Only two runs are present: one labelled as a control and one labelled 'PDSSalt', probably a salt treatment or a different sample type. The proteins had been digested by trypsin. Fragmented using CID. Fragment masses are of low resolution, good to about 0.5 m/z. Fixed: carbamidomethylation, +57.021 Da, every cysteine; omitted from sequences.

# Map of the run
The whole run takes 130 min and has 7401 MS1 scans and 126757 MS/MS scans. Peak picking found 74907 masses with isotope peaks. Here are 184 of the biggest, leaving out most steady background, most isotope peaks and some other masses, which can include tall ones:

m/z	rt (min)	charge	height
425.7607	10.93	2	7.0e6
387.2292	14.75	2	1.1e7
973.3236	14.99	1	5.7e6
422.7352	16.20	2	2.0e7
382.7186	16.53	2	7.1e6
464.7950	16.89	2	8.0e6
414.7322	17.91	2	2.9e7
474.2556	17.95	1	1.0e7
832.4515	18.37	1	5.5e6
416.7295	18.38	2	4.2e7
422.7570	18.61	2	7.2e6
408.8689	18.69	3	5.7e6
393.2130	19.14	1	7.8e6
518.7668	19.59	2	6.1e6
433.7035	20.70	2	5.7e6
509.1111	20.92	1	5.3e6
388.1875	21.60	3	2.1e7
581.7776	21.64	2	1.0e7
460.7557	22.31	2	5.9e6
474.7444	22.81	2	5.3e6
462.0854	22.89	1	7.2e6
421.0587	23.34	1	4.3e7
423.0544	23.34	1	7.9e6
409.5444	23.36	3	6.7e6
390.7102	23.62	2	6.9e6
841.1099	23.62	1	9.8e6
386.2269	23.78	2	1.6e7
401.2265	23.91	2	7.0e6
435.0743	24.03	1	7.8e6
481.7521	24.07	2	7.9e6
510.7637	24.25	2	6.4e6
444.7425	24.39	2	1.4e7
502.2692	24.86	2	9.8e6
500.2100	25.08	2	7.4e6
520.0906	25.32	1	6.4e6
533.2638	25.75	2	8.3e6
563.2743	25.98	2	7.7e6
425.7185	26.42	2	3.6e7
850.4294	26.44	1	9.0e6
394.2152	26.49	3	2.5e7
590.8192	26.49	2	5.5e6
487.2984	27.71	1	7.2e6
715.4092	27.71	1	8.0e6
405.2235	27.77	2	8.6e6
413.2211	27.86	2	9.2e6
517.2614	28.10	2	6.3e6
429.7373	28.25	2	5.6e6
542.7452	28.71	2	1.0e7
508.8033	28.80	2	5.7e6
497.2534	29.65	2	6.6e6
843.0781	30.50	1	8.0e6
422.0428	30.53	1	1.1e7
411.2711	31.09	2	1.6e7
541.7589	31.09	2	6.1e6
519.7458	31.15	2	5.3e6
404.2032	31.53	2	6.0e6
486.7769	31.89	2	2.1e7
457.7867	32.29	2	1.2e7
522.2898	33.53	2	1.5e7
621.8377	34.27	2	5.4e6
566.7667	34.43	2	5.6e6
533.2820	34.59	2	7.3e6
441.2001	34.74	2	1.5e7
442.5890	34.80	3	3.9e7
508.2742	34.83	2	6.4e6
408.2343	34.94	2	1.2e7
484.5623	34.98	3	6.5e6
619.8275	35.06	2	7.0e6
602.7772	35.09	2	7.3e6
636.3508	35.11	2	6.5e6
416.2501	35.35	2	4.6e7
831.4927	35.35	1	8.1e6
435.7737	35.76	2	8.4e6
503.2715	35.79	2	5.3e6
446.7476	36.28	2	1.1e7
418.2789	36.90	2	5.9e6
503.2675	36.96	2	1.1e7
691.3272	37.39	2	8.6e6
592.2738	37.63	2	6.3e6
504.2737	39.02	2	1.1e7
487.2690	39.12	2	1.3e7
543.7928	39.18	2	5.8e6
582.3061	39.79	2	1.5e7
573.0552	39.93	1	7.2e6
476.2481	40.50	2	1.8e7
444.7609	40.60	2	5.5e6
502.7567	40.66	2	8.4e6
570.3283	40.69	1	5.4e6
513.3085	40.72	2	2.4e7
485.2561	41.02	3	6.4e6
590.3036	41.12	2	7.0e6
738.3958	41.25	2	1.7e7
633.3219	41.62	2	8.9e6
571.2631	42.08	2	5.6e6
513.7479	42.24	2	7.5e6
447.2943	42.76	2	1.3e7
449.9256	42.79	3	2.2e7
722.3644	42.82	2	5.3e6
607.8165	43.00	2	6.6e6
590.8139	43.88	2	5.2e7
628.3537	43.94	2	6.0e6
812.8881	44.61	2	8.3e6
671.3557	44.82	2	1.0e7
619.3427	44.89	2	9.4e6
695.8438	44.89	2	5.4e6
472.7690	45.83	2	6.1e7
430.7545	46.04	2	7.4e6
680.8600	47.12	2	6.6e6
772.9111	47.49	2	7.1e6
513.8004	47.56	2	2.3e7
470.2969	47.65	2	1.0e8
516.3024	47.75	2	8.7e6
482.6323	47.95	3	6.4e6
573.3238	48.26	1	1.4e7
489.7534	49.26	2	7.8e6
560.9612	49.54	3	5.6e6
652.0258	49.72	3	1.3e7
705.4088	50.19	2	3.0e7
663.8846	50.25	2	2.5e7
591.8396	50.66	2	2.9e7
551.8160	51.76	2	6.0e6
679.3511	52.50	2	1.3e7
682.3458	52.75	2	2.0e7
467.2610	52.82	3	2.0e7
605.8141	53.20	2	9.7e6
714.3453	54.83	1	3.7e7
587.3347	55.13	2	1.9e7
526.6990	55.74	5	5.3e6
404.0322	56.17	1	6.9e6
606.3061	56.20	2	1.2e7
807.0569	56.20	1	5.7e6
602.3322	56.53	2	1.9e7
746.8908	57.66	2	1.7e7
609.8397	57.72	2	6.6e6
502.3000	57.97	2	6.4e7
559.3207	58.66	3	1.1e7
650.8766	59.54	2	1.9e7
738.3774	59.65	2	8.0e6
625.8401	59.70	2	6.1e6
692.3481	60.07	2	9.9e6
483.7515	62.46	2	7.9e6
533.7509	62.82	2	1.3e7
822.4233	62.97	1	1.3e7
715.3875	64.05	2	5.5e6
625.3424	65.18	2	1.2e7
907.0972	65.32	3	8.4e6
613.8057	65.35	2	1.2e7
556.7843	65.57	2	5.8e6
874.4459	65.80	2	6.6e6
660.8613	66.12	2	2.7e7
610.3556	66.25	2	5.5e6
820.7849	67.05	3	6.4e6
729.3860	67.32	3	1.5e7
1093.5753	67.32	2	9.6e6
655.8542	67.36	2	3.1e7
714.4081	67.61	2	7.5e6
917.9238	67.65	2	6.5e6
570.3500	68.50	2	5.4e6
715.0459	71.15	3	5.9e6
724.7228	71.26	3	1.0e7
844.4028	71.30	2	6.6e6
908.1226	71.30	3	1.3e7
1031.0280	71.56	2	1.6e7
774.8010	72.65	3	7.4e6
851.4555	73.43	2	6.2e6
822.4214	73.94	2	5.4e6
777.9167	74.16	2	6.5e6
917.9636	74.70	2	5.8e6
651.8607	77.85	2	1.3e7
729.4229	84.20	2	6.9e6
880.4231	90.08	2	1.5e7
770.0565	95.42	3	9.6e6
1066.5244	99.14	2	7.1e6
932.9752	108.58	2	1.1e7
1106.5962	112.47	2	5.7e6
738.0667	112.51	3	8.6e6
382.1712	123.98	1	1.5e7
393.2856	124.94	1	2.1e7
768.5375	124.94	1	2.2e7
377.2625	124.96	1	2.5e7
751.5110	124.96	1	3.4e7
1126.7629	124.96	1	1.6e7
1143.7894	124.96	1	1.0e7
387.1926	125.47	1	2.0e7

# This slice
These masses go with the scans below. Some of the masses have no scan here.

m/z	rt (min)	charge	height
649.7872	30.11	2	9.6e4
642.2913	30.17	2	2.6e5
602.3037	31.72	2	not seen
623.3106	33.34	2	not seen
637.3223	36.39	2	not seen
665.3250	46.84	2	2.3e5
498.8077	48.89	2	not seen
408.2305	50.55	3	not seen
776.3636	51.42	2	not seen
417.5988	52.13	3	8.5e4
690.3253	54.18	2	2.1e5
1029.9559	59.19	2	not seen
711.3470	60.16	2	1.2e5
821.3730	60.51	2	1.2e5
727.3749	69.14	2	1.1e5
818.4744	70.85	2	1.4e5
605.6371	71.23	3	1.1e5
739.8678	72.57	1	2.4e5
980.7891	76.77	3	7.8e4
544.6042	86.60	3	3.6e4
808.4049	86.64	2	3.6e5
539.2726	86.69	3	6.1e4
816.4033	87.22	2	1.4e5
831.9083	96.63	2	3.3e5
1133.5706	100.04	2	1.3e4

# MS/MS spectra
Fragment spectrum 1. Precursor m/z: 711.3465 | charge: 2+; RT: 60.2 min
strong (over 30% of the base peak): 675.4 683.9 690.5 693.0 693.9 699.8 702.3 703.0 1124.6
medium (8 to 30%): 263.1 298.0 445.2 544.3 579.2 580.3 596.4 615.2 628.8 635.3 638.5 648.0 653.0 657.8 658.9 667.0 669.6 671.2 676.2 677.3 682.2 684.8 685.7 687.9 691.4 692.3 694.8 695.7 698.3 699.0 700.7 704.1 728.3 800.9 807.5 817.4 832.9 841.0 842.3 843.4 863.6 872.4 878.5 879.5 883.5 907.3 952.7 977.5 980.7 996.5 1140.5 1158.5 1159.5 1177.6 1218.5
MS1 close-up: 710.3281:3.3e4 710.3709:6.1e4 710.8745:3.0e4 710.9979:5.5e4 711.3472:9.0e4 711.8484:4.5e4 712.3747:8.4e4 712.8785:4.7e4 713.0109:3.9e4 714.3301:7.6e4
Top hit: CHFVAIDIFN(deam)GK
How sure: 0.70
Not ruled out: CHFVALDIFN(deam)GK, 0.25
Mass alone cannot separate the I and L versions.
Ions assigned under the best match: 298.0 -> b2, 445.2 -> b3, 544.3 -> b4, 579.2 -> y5, 615.2 -> b5, 702.3 -> precursor-H2O^2, 728.3 -> b6, 807.5 -> y7, 843.4 -> b7, 878.5 -> y8, 977.5 -> y9, 1124.6 -> y10, 1218.5 -> b10

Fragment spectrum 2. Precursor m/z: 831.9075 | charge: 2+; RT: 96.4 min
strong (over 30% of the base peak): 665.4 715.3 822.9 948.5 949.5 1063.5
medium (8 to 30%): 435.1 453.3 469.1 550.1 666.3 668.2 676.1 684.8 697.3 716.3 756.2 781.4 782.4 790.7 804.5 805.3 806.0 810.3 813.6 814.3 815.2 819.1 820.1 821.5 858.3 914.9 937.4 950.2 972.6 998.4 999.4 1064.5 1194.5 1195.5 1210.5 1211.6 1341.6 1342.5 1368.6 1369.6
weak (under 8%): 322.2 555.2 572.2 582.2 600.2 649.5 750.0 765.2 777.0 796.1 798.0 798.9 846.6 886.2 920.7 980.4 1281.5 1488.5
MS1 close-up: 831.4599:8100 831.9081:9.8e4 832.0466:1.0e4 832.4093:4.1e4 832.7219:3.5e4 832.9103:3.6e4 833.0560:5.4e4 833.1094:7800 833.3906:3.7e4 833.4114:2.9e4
Top hit: FFSAFDPWPVFFR
How sure: 0.99
Not ruled out: none close
Ions assigned: 322.2 -> y2, 435.1 -> b4-H2O, 453.3 -> b4, 469.1 -> y3, 572.2 -> a5, 582.2 -> b5-H2O, 600.2 -> b5, 665.4 -> y5, 666.3 -> y5+i, 684.8 -> y11^2, 697.3 -> b6-H2O, 715.3 -> b6, 716.3 -> b6+i, 822.9 -> precursor-H2O^2, 948.5 -> y7, 949.5 -> y7+i, 980.4 -> b8-H2O, 998.4 -> b8, 999.4 -> b8+i, 1063.5 -> y8, 1064.5 -> y8+i, 1194.5 -> b10, 1195.5 -> b10+i, 1210.5 -> y9, 1211.6 -> y9+i, 1281.5 -> y10, 1341.6 -> b11, 1368.6 -> y11, 1369.6 -> y11+i

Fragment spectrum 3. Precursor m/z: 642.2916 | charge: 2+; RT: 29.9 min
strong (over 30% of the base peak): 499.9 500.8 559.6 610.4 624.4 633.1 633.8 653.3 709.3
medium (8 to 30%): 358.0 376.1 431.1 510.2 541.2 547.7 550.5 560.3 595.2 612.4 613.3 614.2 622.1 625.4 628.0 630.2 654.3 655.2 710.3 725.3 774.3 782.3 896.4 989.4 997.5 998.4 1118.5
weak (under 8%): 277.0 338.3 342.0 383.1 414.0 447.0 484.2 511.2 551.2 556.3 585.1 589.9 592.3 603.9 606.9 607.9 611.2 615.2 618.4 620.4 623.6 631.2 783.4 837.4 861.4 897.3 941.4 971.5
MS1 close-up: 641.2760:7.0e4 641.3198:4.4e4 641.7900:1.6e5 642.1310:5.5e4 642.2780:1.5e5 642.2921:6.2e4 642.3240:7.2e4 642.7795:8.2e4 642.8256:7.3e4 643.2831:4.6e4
Top hit: VGETNEPSMYR selected as M+1
How sure: 0.99
Not ruled out: none close
Ions assigned: 338.3 -> y2, 484.2 -> b5-NH3, 556.3 -> y4, 592.3 -> y10^2, 630.2 -> b6, 631.2 -> b6+i, 633.1 -> precursor-H2O^2, 653.3 -> y5, 654.3 -> y5+i, 709.3 -> b7-H2O, 782.3 -> y6, 783.4 -> y6+i, 896.4 -> y7, 897.3 -> y7+i, 997.5 -> y8, 998.4 -> y8+i

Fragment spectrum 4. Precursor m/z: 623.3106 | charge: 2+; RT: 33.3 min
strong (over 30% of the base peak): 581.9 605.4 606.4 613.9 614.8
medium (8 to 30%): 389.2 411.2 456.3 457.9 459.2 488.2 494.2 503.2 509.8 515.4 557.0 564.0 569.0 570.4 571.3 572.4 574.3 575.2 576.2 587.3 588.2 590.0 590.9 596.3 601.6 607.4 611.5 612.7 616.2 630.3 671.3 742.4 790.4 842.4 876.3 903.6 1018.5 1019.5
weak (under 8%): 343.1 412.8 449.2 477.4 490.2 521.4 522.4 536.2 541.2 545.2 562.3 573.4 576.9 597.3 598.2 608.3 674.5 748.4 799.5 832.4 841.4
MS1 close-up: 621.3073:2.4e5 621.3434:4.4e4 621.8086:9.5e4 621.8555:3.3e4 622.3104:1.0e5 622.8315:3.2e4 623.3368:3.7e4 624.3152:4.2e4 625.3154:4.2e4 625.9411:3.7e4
Top hit: INDLCPGTEVK
How sure: 0.90
Not ruled out: none close
Ions assigned: 343.1 -> b3, 456.3 -> b4, 459.2 -> y4-NH3, 509.8 -> y9^2, 613.9 -> precursor-H2O^2, 616.2 -> b5, 630.3 -> y6, 790.4 -> y7, 903.6 -> y8, 1018.5 -> y9, 1019.5 -> y9+i

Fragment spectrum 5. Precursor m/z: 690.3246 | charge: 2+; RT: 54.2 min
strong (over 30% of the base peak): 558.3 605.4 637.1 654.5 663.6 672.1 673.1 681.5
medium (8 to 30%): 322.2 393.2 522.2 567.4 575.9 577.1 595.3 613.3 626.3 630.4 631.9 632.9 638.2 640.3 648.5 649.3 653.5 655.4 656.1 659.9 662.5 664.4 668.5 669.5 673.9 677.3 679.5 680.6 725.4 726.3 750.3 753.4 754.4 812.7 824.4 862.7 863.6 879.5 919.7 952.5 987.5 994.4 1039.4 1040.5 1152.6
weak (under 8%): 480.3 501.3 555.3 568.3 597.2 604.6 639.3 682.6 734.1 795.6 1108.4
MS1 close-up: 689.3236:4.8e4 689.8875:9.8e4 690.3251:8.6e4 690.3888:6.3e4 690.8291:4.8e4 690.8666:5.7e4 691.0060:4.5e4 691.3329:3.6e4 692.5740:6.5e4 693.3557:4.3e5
Top hit: GLTNDEIDEAFR
How sure: 0.99
Not ruled out: none close
Ions assigned: 322.2 -> y2, 393.2 -> y3, 501.3 -> b5, 522.2 -> y4, 605.4 -> y10^2, 637.1 -> y5, 638.2 -> y5+i, 681.5 -> precursor-H2O^2, 750.3 -> y6, 879.5 -> y7, 987.5 -> b9, 994.4 -> y8, 1108.4 -> y9

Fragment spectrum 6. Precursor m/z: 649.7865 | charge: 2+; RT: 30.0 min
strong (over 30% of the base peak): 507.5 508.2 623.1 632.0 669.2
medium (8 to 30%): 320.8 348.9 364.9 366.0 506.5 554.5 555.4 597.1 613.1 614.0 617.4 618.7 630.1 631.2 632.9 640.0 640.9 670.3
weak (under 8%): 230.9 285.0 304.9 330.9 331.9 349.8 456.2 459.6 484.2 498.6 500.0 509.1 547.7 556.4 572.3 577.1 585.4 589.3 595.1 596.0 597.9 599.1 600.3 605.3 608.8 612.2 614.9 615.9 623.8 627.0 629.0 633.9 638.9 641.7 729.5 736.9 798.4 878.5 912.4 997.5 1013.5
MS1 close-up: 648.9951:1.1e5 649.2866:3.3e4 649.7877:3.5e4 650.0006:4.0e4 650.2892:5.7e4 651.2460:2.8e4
Top hit: VGETNEPSM(ox)YR
How sure: 0.85
Not ruled out: none close
Ions assigned: 484.2 -> b5-NH3, 507.5 -> y8^2, 572.3 -> y4, 612.2 -> b6-H2O, 613.1 -> b6-NH3, 630.1 -> b6, 640.9 -> precursor-H2O^2, 669.2 -> y5, 670.3 -> y5+i, 798.4 -> y6, 912.4 -> y7, 1013.5 -> y8

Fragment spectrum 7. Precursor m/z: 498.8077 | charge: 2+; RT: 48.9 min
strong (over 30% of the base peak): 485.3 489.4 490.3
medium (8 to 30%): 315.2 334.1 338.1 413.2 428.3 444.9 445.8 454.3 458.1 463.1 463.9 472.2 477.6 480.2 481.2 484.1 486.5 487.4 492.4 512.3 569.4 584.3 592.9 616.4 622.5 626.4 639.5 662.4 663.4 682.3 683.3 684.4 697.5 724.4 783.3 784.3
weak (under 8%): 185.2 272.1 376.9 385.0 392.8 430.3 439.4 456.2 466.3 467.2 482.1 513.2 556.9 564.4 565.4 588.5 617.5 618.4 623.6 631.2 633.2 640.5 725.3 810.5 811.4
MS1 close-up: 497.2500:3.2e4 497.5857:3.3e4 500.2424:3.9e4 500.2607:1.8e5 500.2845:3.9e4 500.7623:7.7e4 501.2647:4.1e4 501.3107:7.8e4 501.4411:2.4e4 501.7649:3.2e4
Top hit: GELLVGIPAK
How sure: 0.99
Not ruled out: none close
Ions assigned: 272.1 -> a3, 315.2 -> y3, 413.2 -> b4, 428.3 -> y4, 485.3 -> y5, 489.4 -> precursor-H2O^2, 512.3 -> b5, 513.2 -> b5+i, 569.4 -> b6, 584.3 -> y6, 682.3 -> b7, 683.3 -> b7+i, 697.5 -> y7, 810.5 -> y8

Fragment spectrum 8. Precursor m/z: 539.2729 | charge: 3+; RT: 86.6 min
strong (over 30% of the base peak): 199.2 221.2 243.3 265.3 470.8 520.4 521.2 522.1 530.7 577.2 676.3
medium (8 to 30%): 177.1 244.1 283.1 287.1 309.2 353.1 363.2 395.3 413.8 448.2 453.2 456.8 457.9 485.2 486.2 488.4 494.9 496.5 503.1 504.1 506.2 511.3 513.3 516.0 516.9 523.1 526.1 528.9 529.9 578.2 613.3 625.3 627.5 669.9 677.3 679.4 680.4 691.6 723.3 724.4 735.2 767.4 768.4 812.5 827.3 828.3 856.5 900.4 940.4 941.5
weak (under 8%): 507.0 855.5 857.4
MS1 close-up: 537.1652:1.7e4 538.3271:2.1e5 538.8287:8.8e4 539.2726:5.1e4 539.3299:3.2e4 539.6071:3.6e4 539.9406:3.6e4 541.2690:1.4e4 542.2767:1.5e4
Top hit: SFQYVSDLVEGLMK
How sure: 0.99
Not ruled out: none close
Ions assigned: 395.3 -> y7^2, 448.2 -> y4, 453.2 -> y8^2, 470.8 -> b8^2, 496.5 -> y9^2, 511.3 -> b9-H2O^2, 520.4 -> b9^2, 526.1 -> b4, 577.2 -> y5, 578.2 -> y5+i, 613.3 -> b11^2, 625.3 -> b5, 627.5 -> y11^2, 669.9 -> b12^2, 676.3 -> y6, 677.3 -> y6+i, 691.6 -> y12^2, 735.2 -> b13^2, 827.3 -> b7, 828.3 -> b7+i, 940.4 -> b8, 941.5 -> b8+i

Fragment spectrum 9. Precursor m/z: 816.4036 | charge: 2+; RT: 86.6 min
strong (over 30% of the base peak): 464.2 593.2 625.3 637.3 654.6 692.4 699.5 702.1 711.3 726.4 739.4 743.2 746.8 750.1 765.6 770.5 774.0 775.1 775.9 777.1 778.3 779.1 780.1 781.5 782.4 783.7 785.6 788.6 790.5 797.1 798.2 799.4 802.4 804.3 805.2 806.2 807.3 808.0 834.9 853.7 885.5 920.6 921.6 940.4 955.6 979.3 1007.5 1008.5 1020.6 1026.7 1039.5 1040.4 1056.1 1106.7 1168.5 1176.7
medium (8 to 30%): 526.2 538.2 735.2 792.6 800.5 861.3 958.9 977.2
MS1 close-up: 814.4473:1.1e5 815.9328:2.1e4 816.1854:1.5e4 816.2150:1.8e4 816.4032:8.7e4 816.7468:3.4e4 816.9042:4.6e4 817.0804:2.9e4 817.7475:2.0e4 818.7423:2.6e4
Relative to scan 8, the neutral mass is about 16.00 Da heavier. The peaks in common include scan 8's b4, b5 and b8. Moved by the same mass, divided by the ion's charge: that scan's y4 to 464.2, y5 to 593.2, y6 to 692.4, y12^2 to 699.5.
Top hit: SFQYVSDLVEGLM(ox)K
How sure: 0.99
Not ruled out: none close
Ions assigned: 464.2 -> y4, 526.2 -> b4, 593.2 -> y5, 625.3 -> b5, 692.4 -> y6, 699.5 -> y12^2, 807.3 -> precursor-H2O^2, 920.6 -> y8, 940.4 -> b8, 1007.5 -> y9, 1008.5 -> y9+i, 1039.5 -> b9, 1040.4 -> b9+i, 1106.7 -> y10, 1168.5 -> b10

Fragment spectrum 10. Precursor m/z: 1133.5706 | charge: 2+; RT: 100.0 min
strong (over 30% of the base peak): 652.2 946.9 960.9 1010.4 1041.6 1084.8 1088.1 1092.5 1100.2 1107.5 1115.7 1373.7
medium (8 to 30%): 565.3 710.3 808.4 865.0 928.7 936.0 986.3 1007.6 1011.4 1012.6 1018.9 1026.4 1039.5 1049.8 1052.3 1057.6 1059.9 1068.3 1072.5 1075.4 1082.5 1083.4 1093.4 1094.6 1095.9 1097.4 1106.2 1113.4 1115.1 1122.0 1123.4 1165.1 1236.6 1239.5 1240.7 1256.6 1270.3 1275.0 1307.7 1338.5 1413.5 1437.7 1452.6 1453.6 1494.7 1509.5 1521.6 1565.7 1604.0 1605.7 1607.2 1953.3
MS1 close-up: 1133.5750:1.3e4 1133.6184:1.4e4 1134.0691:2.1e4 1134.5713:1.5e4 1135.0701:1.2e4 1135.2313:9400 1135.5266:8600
Top hit: EIMPVLMDTLISSLASSSSER
How sure: 0.90
Not ruled out: none close
Ions assigned: 565.3 -> y5, 652.2 -> y6, 946.9 -> y18^2, 1010.4 -> y10, 1011.4 -> y10+i, 1012.6 -> b9-H2O or y19^2, 1123.4 -> y11, 1236.6 -> y12, 1256.6 -> b11, 1452.6 -> y14, 1453.6 -> y14+i, 1565.7 -> y15-H2O

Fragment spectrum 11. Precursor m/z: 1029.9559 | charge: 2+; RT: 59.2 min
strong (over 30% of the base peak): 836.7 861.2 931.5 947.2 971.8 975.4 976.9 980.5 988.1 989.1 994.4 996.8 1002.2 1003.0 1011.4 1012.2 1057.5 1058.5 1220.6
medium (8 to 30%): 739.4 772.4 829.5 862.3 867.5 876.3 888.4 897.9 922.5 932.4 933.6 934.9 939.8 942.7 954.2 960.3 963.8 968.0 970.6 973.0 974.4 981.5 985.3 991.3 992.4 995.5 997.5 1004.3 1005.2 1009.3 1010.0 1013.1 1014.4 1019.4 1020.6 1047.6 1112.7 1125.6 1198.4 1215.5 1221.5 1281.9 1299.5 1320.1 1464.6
Top hit: NYADMDEYPVTTELQNR
How sure: 0.90
Not ruled out: none close
Ions assigned: 861.2 -> y7, 862.3 -> y7+i, 960.3 -> y8, 1002.2 -> b8, 1003.0 -> b8+i, 1057.5 -> y9, 1058.5 -> y9+i, 1198.4 -> b10, 1220.6 -> y10, 1221.5 -> y10+i, 1299.5 -> b11, 1464.6 -> y12

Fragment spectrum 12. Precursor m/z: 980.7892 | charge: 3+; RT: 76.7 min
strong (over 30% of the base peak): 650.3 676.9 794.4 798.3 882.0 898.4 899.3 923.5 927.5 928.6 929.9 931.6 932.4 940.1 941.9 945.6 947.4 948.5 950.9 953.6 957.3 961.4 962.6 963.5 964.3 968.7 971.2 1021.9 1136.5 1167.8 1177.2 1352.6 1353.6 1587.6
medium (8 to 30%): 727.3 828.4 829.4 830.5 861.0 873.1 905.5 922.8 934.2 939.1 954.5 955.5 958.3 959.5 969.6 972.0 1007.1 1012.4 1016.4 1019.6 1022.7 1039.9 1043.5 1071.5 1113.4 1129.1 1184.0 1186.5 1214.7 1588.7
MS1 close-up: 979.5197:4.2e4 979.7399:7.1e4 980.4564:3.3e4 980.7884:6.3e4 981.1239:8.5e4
Top hit: QVSGGWLAQESDDLTPEDITFTTGSER selected as M+1
How sure: 0.60
Not ruled out: none close
Ions assigned: 650.3 -> y6, 676.9 -> y12^2, 727.3 -> y13^2, 794.4 -> b15^2, 898.4 -> y8, 927.5 -> b9, 928.6 -> b9+i, 1007.1 -> y18^2, 1012.4 -> b19-H2O^2, 1021.9 -> b19^2, 1136.5 -> b21-H2O^2, 1352.6 -> y12, 1353.6 -> y12+i, 1587.6 -> b15, 1588.7 -> b15+i

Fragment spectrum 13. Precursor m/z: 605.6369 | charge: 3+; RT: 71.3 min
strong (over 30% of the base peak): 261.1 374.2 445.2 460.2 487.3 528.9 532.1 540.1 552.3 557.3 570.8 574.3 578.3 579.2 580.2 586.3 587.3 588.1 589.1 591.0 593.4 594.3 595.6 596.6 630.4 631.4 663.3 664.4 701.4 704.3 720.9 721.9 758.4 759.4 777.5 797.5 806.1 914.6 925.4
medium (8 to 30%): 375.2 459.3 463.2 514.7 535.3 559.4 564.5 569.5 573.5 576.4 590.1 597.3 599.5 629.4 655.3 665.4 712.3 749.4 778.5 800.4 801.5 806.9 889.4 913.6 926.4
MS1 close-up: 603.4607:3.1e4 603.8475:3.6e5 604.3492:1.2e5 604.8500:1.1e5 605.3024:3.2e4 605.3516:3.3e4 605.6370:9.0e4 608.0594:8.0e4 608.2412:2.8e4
Top hit: KGYWQFDMGDVLIGGK selected as M+1
How sure: 0.99
Not ruled out: none close
Ions assigned: 261.1 -> y3, 374.2 -> y4, 445.2 -> y9^2, 463.2 -> b7^2, 487.3 -> y5, 528.9 -> b8^2, 535.3 -> b4, 557.3 -> b9^2, 576.4 -> y11^2, 586.3 -> y6, 599.5 -> precursor-H2O^3, 655.3 -> b11-H2O^2, 663.3 -> b5, 664.4 -> b11^2, 701.4 -> y7, 712.3 -> b12-NH3^2 or b12-H2O^2, 720.9 -> b12^2, 758.4 -> y8, 777.5 -> b13^2, 806.1 -> b14^2, 889.4 -> y9, 925.4 -> b7, 926.4 -> b7+i

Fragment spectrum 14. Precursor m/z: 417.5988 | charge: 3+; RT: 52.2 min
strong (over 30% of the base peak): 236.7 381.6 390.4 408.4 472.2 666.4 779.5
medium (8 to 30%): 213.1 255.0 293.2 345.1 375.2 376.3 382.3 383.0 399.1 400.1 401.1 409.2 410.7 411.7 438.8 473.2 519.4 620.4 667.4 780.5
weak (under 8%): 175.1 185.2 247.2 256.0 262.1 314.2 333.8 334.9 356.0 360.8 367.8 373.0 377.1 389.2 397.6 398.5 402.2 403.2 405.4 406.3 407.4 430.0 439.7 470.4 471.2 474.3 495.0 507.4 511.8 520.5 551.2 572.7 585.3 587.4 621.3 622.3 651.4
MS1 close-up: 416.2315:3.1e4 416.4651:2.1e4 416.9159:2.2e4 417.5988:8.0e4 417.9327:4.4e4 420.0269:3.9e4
Top hit: KPVILDLPLSR
How sure: 0.99
Not ruled out: none close
Ions assigned: 175.1 -> y1, 236.7 -> y4^2, 262.1 -> y2, 293.2 -> y5^2, 333.8 -> b6^2, 375.2 -> y3, 390.4 -> b7^2, 407.4 -> y7^2, 411.7 -> precursor-H2O^3, 438.8 -> b8^2, 472.2 -> y4, 473.2 -> y4+i, 585.3 -> y5, 666.4 -> b6, 667.4 -> b6+i, 779.5 -> b7, 780.5 -> b7+i

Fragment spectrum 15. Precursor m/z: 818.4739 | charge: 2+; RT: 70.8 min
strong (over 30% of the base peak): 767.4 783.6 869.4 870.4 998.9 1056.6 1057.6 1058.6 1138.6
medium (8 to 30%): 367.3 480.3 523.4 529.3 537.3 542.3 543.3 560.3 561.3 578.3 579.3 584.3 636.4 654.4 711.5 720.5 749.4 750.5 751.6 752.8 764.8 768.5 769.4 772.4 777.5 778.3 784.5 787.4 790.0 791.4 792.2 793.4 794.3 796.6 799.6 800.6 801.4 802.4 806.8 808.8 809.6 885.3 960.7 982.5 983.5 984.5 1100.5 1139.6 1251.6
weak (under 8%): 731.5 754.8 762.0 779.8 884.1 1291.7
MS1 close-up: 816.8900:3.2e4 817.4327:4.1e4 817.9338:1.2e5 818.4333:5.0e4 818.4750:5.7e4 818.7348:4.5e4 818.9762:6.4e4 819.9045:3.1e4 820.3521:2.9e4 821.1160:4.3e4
Top hit: ALLSIGVIPATVDPNR
How sure: 0.90
Not ruled out: none close
Ions assigned: 367.3 -> b4-H2O, 480.3 -> b5-H2O, 537.3 -> b6-H2O, 636.4 -> b7-H2O, 654.4 -> b7, 749.4 -> b8-H2O, 750.5 -> b8-H2O+i, 767.4 -> b8, 768.5 -> b8+i, 772.4 -> y7, 809.6 -> precursor-H2O^2, 869.4 -> y8, 870.4 -> y8+i, 982.5 -> y9, 983.5 -> y9+i, 1138.6 -> y11, 1139.6 -> y11+i, 1251.6 -> y12

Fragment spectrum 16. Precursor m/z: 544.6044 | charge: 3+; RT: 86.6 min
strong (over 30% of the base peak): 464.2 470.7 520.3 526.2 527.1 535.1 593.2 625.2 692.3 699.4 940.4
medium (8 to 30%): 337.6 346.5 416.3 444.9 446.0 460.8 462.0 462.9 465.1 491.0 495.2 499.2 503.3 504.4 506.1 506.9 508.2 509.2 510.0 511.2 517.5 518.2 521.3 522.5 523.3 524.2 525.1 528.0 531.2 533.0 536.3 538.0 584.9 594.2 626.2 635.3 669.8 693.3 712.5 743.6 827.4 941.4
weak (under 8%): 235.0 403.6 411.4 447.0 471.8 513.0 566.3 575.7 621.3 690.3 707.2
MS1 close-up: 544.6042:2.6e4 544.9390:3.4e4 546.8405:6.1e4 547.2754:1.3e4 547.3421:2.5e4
The same neutral mass as scan 9, at another charge and at about the same time. Shared peaks include that scan's b4, b5, b8, y4, y5, y6 and y12^2.
Top hit: SFQYVSDLVEGLM(ox)K
How sure: 0.99
Not ruled out: none close
Ions assigned: 235.0 -> b2, 460.8 -> y8^2, 464.2 -> y4, 465.1 -> y4+i, 470.7 -> b8^2, 504.4 -> y9^2, 508.2 -> b4-H2O, 509.2 -> b4-NH3, 511.2 -> b9-H2O^2, 520.3 -> b9^2, 526.2 -> b4, 575.7 -> b10-H2O^2, 584.9 -> b10^2, 593.2 -> y5, 594.2 -> y5+i, 625.2 -> b5, 635.3 -> y11^2, 669.8 -> b12^2, 690.3 -> y12-H2O^2, 692.3 -> y6, 693.3 -> y6+i, 699.4 -> y12^2, 827.4 -> b7, 940.4 -> b8, 941.4 -> b8+i

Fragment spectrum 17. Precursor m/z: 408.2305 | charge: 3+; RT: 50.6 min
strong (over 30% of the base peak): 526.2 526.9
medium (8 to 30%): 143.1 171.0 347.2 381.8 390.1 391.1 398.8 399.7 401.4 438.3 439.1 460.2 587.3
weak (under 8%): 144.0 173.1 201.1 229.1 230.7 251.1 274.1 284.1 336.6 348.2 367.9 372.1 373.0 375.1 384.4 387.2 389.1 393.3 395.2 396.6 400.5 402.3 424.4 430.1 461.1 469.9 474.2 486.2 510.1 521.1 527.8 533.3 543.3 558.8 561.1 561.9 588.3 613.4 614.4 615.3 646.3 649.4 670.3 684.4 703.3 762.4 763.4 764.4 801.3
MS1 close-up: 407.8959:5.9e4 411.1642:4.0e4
Top hit: GILHPPFLGDR selected as M+1
How sure: 0.99
Not ruled out: none close
Ions assigned: 143.1 -> a2, 171.0 -> b2, 284.1 -> b3, 347.2 -> y3, 381.8 -> b7^2, 401.4 -> y7^2, 438.3 -> b8^2, 460.2 -> y4, 461.1 -> y4+i, 526.2 -> y9^2, 762.4 -> b7, 763.4 -> b7+i, 801.3 -> y7

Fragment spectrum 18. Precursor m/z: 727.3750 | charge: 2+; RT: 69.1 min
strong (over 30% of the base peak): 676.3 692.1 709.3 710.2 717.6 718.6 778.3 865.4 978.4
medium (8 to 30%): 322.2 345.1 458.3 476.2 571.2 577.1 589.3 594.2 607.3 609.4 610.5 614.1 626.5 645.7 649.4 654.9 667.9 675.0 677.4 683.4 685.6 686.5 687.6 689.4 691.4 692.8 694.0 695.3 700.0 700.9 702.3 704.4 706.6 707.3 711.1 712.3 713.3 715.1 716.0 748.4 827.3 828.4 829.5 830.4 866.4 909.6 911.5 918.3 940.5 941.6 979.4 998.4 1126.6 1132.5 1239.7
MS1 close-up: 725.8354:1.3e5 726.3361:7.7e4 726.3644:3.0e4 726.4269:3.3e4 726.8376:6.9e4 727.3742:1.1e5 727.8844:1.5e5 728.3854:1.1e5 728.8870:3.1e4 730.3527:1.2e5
Top hit: SFAGLISGNADVFR
How sure: 0.99
Not ruled out: none close
Ions assigned: 322.2 -> y2, 345.1 -> b4-H2O, 458.3 -> b5-H2O, 476.2 -> b5, 571.2 -> b6-H2O, 589.3 -> b6, 607.3 -> y5, 610.5 -> y12^2, 676.3 -> b7, 718.6 -> precursor-H2O^2, 778.3 -> y7, 865.4 -> y8, 866.4 -> y8+i, 978.4 -> y9, 979.4 -> y9+i, 1132.5 -> b12

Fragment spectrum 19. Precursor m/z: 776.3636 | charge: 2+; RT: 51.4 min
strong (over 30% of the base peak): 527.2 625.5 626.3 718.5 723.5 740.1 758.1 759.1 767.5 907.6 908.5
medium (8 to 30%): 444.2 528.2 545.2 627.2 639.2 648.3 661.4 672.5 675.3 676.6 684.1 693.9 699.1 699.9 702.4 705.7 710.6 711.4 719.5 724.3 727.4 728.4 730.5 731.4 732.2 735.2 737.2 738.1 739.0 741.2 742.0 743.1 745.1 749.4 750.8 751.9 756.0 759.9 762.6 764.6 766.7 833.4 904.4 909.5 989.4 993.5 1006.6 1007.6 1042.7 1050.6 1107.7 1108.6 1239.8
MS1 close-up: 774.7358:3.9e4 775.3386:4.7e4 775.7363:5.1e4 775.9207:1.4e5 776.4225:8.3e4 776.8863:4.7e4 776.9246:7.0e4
Top hit: unassigned

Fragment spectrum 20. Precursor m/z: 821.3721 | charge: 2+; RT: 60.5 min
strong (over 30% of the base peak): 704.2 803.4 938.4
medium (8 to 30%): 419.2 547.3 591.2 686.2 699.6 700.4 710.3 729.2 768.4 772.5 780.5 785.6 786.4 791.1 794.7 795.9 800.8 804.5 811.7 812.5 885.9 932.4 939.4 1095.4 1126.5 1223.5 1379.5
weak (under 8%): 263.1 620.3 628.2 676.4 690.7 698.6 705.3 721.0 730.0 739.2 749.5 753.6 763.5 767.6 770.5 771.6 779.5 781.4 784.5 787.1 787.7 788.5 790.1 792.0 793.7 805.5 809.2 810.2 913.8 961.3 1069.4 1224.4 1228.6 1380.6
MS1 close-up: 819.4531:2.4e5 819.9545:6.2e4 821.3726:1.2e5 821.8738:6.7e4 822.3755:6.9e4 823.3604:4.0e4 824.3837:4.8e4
Top hit: AISDEGMPMYQRPF
How sure: 0.99
Not ruled out: none close
Ions assigned: 263.1 -> y2, 419.2 -> y3, 547.3 -> y4, 628.2 -> y10^2, 686.2 -> b7-H2O, 704.2 -> b7, 705.3 -> b7+i, 710.3 -> y5, 812.5 -> precursor-H2O^2, 932.4 -> b9, 938.4 -> y7, 939.4 -> y7+i, 1069.4 -> y8, 1095.4 -> b10, 1126.5 -> y9, 1223.5 -> b11, 1224.4 -> b11+i, 1379.5 -> b12, 1380.6 -> b12+i

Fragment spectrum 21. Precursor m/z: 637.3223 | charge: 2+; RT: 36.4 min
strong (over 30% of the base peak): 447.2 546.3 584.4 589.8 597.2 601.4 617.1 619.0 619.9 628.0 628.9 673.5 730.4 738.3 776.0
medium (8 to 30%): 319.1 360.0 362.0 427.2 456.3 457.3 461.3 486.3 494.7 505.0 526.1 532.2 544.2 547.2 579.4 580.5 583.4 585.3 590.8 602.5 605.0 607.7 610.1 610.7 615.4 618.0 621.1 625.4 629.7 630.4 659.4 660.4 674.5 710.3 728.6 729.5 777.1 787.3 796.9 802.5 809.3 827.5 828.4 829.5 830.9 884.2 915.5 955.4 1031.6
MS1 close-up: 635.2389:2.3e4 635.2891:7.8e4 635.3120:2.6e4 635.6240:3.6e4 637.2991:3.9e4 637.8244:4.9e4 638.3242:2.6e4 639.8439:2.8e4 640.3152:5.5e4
Top hit: EGEEVALVQSGR
How sure: 0.99
Not ruled out: none close
Ions assigned: 319.1 -> y3, 427.2 -> b4-H2O, 447.2 -> y4, 544.2 -> b5, 546.3 -> y5, 547.2 -> y5+i, 615.4 -> b6, 628.0 -> precursor-H2O^2, 659.4 -> y6, 710.3 -> b7-H2O, 730.4 -> y7, 809.3 -> b8-H2O, 827.5 -> b8, 828.4 -> b8+i, 829.5 -> y8, 955.4 -> b9

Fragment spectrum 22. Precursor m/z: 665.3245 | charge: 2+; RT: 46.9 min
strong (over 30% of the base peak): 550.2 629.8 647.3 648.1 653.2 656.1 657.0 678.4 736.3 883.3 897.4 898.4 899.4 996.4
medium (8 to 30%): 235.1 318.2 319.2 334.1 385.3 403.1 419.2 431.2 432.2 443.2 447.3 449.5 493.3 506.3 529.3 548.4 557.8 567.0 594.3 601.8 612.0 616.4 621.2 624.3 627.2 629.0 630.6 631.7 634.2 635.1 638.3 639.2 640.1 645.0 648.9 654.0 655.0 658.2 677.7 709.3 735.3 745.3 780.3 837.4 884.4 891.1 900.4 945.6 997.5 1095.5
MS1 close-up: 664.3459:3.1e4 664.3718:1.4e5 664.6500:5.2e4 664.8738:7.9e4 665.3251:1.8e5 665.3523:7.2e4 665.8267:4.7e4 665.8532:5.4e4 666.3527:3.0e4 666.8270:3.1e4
Top hit: YAVIFDAGSSGSR
How sure: 0.99
Not ruled out: none close
Ions assigned: 235.1 -> b2, 319.2 -> y3, 334.1 -> b3, 419.2 -> a4, 447.3 -> b4, 493.3 -> y5, 548.4 -> y11^2, 550.2 -> y6, 594.3 -> b5, 621.2 -> y7, 656.1 -> precursor-H2O^2, 709.3 -> b6, 736.3 -> y8, 780.3 -> b7, 837.4 -> b8, 883.3 -> y9, 884.4 -> y9+i, 996.4 -> y10, 997.5 -> y10+i, 1095.5 -> y11

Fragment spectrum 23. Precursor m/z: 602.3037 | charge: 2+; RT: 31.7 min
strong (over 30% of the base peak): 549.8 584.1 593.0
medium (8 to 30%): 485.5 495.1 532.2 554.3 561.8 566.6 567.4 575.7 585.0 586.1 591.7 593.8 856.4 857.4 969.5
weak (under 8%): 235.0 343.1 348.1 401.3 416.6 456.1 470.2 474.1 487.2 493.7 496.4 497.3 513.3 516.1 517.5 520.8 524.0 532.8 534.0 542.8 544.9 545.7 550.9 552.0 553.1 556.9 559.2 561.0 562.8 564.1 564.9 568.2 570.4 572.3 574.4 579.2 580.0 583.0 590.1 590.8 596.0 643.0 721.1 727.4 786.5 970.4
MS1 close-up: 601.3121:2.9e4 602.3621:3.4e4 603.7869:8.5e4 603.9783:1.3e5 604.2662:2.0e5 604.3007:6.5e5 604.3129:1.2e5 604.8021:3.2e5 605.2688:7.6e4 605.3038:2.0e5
Top hit: SFIEDSHAGIK
How sure: 0.90
Not ruled out: none close
Ions assigned: 235.0 -> b2, 348.1 -> b3, 485.5 -> y9^2, 549.8 -> y10-H2O^2, 574.4 -> b5-H2O, 593.0 -> precursor-H2O^2, 727.4 -> y7, 856.4 -> y8, 857.4 -> y8+i, 969.5 -> y9, 970.4 -> y9+i

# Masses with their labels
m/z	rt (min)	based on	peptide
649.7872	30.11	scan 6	VGETNEPSM(ox)YR
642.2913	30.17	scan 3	VGETNEPSMYR selected as M+1
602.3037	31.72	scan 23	SFIEDSHAGIK
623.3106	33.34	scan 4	INDLCPGTEVK
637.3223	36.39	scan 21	EGEEVALVQSGR
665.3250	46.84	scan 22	YAVIFDAGSSGSR
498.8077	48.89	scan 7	GELLVGIPAK
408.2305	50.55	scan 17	GILHPPFLGDR selected as M+1
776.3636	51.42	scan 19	not assigned
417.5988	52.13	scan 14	KPVILDLPLSR
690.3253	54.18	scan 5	GLTNDEIDEAFR
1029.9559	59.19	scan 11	NYADMDEYPVTTELQNR
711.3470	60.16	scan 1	CHFVAIDIFN(deam)GK (I or L uncertain)
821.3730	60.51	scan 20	AISDEGMPMYQRPF
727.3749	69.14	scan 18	SFAGLISGNADVFR
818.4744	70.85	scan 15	ALLSIGVIPATVDPNR
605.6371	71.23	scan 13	KGYWQFDMGDVLIGGK selected as M+1
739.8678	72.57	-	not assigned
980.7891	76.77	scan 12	QVSGGWLAQESDDLTPEDITFTTGSER selected as M+1 (uncertain)
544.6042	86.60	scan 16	SFQYVSDLVEGLM(ox)K
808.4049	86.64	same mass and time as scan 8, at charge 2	SFQYVSDLVEGLMK
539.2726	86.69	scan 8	SFQYVSDLVEGLMK
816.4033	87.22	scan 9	SFQYVSDLVEGLM(ox)K
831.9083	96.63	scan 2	FFSAFDPWPVFFR
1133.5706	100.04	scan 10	EIMPVLMDTLISSLASSSSER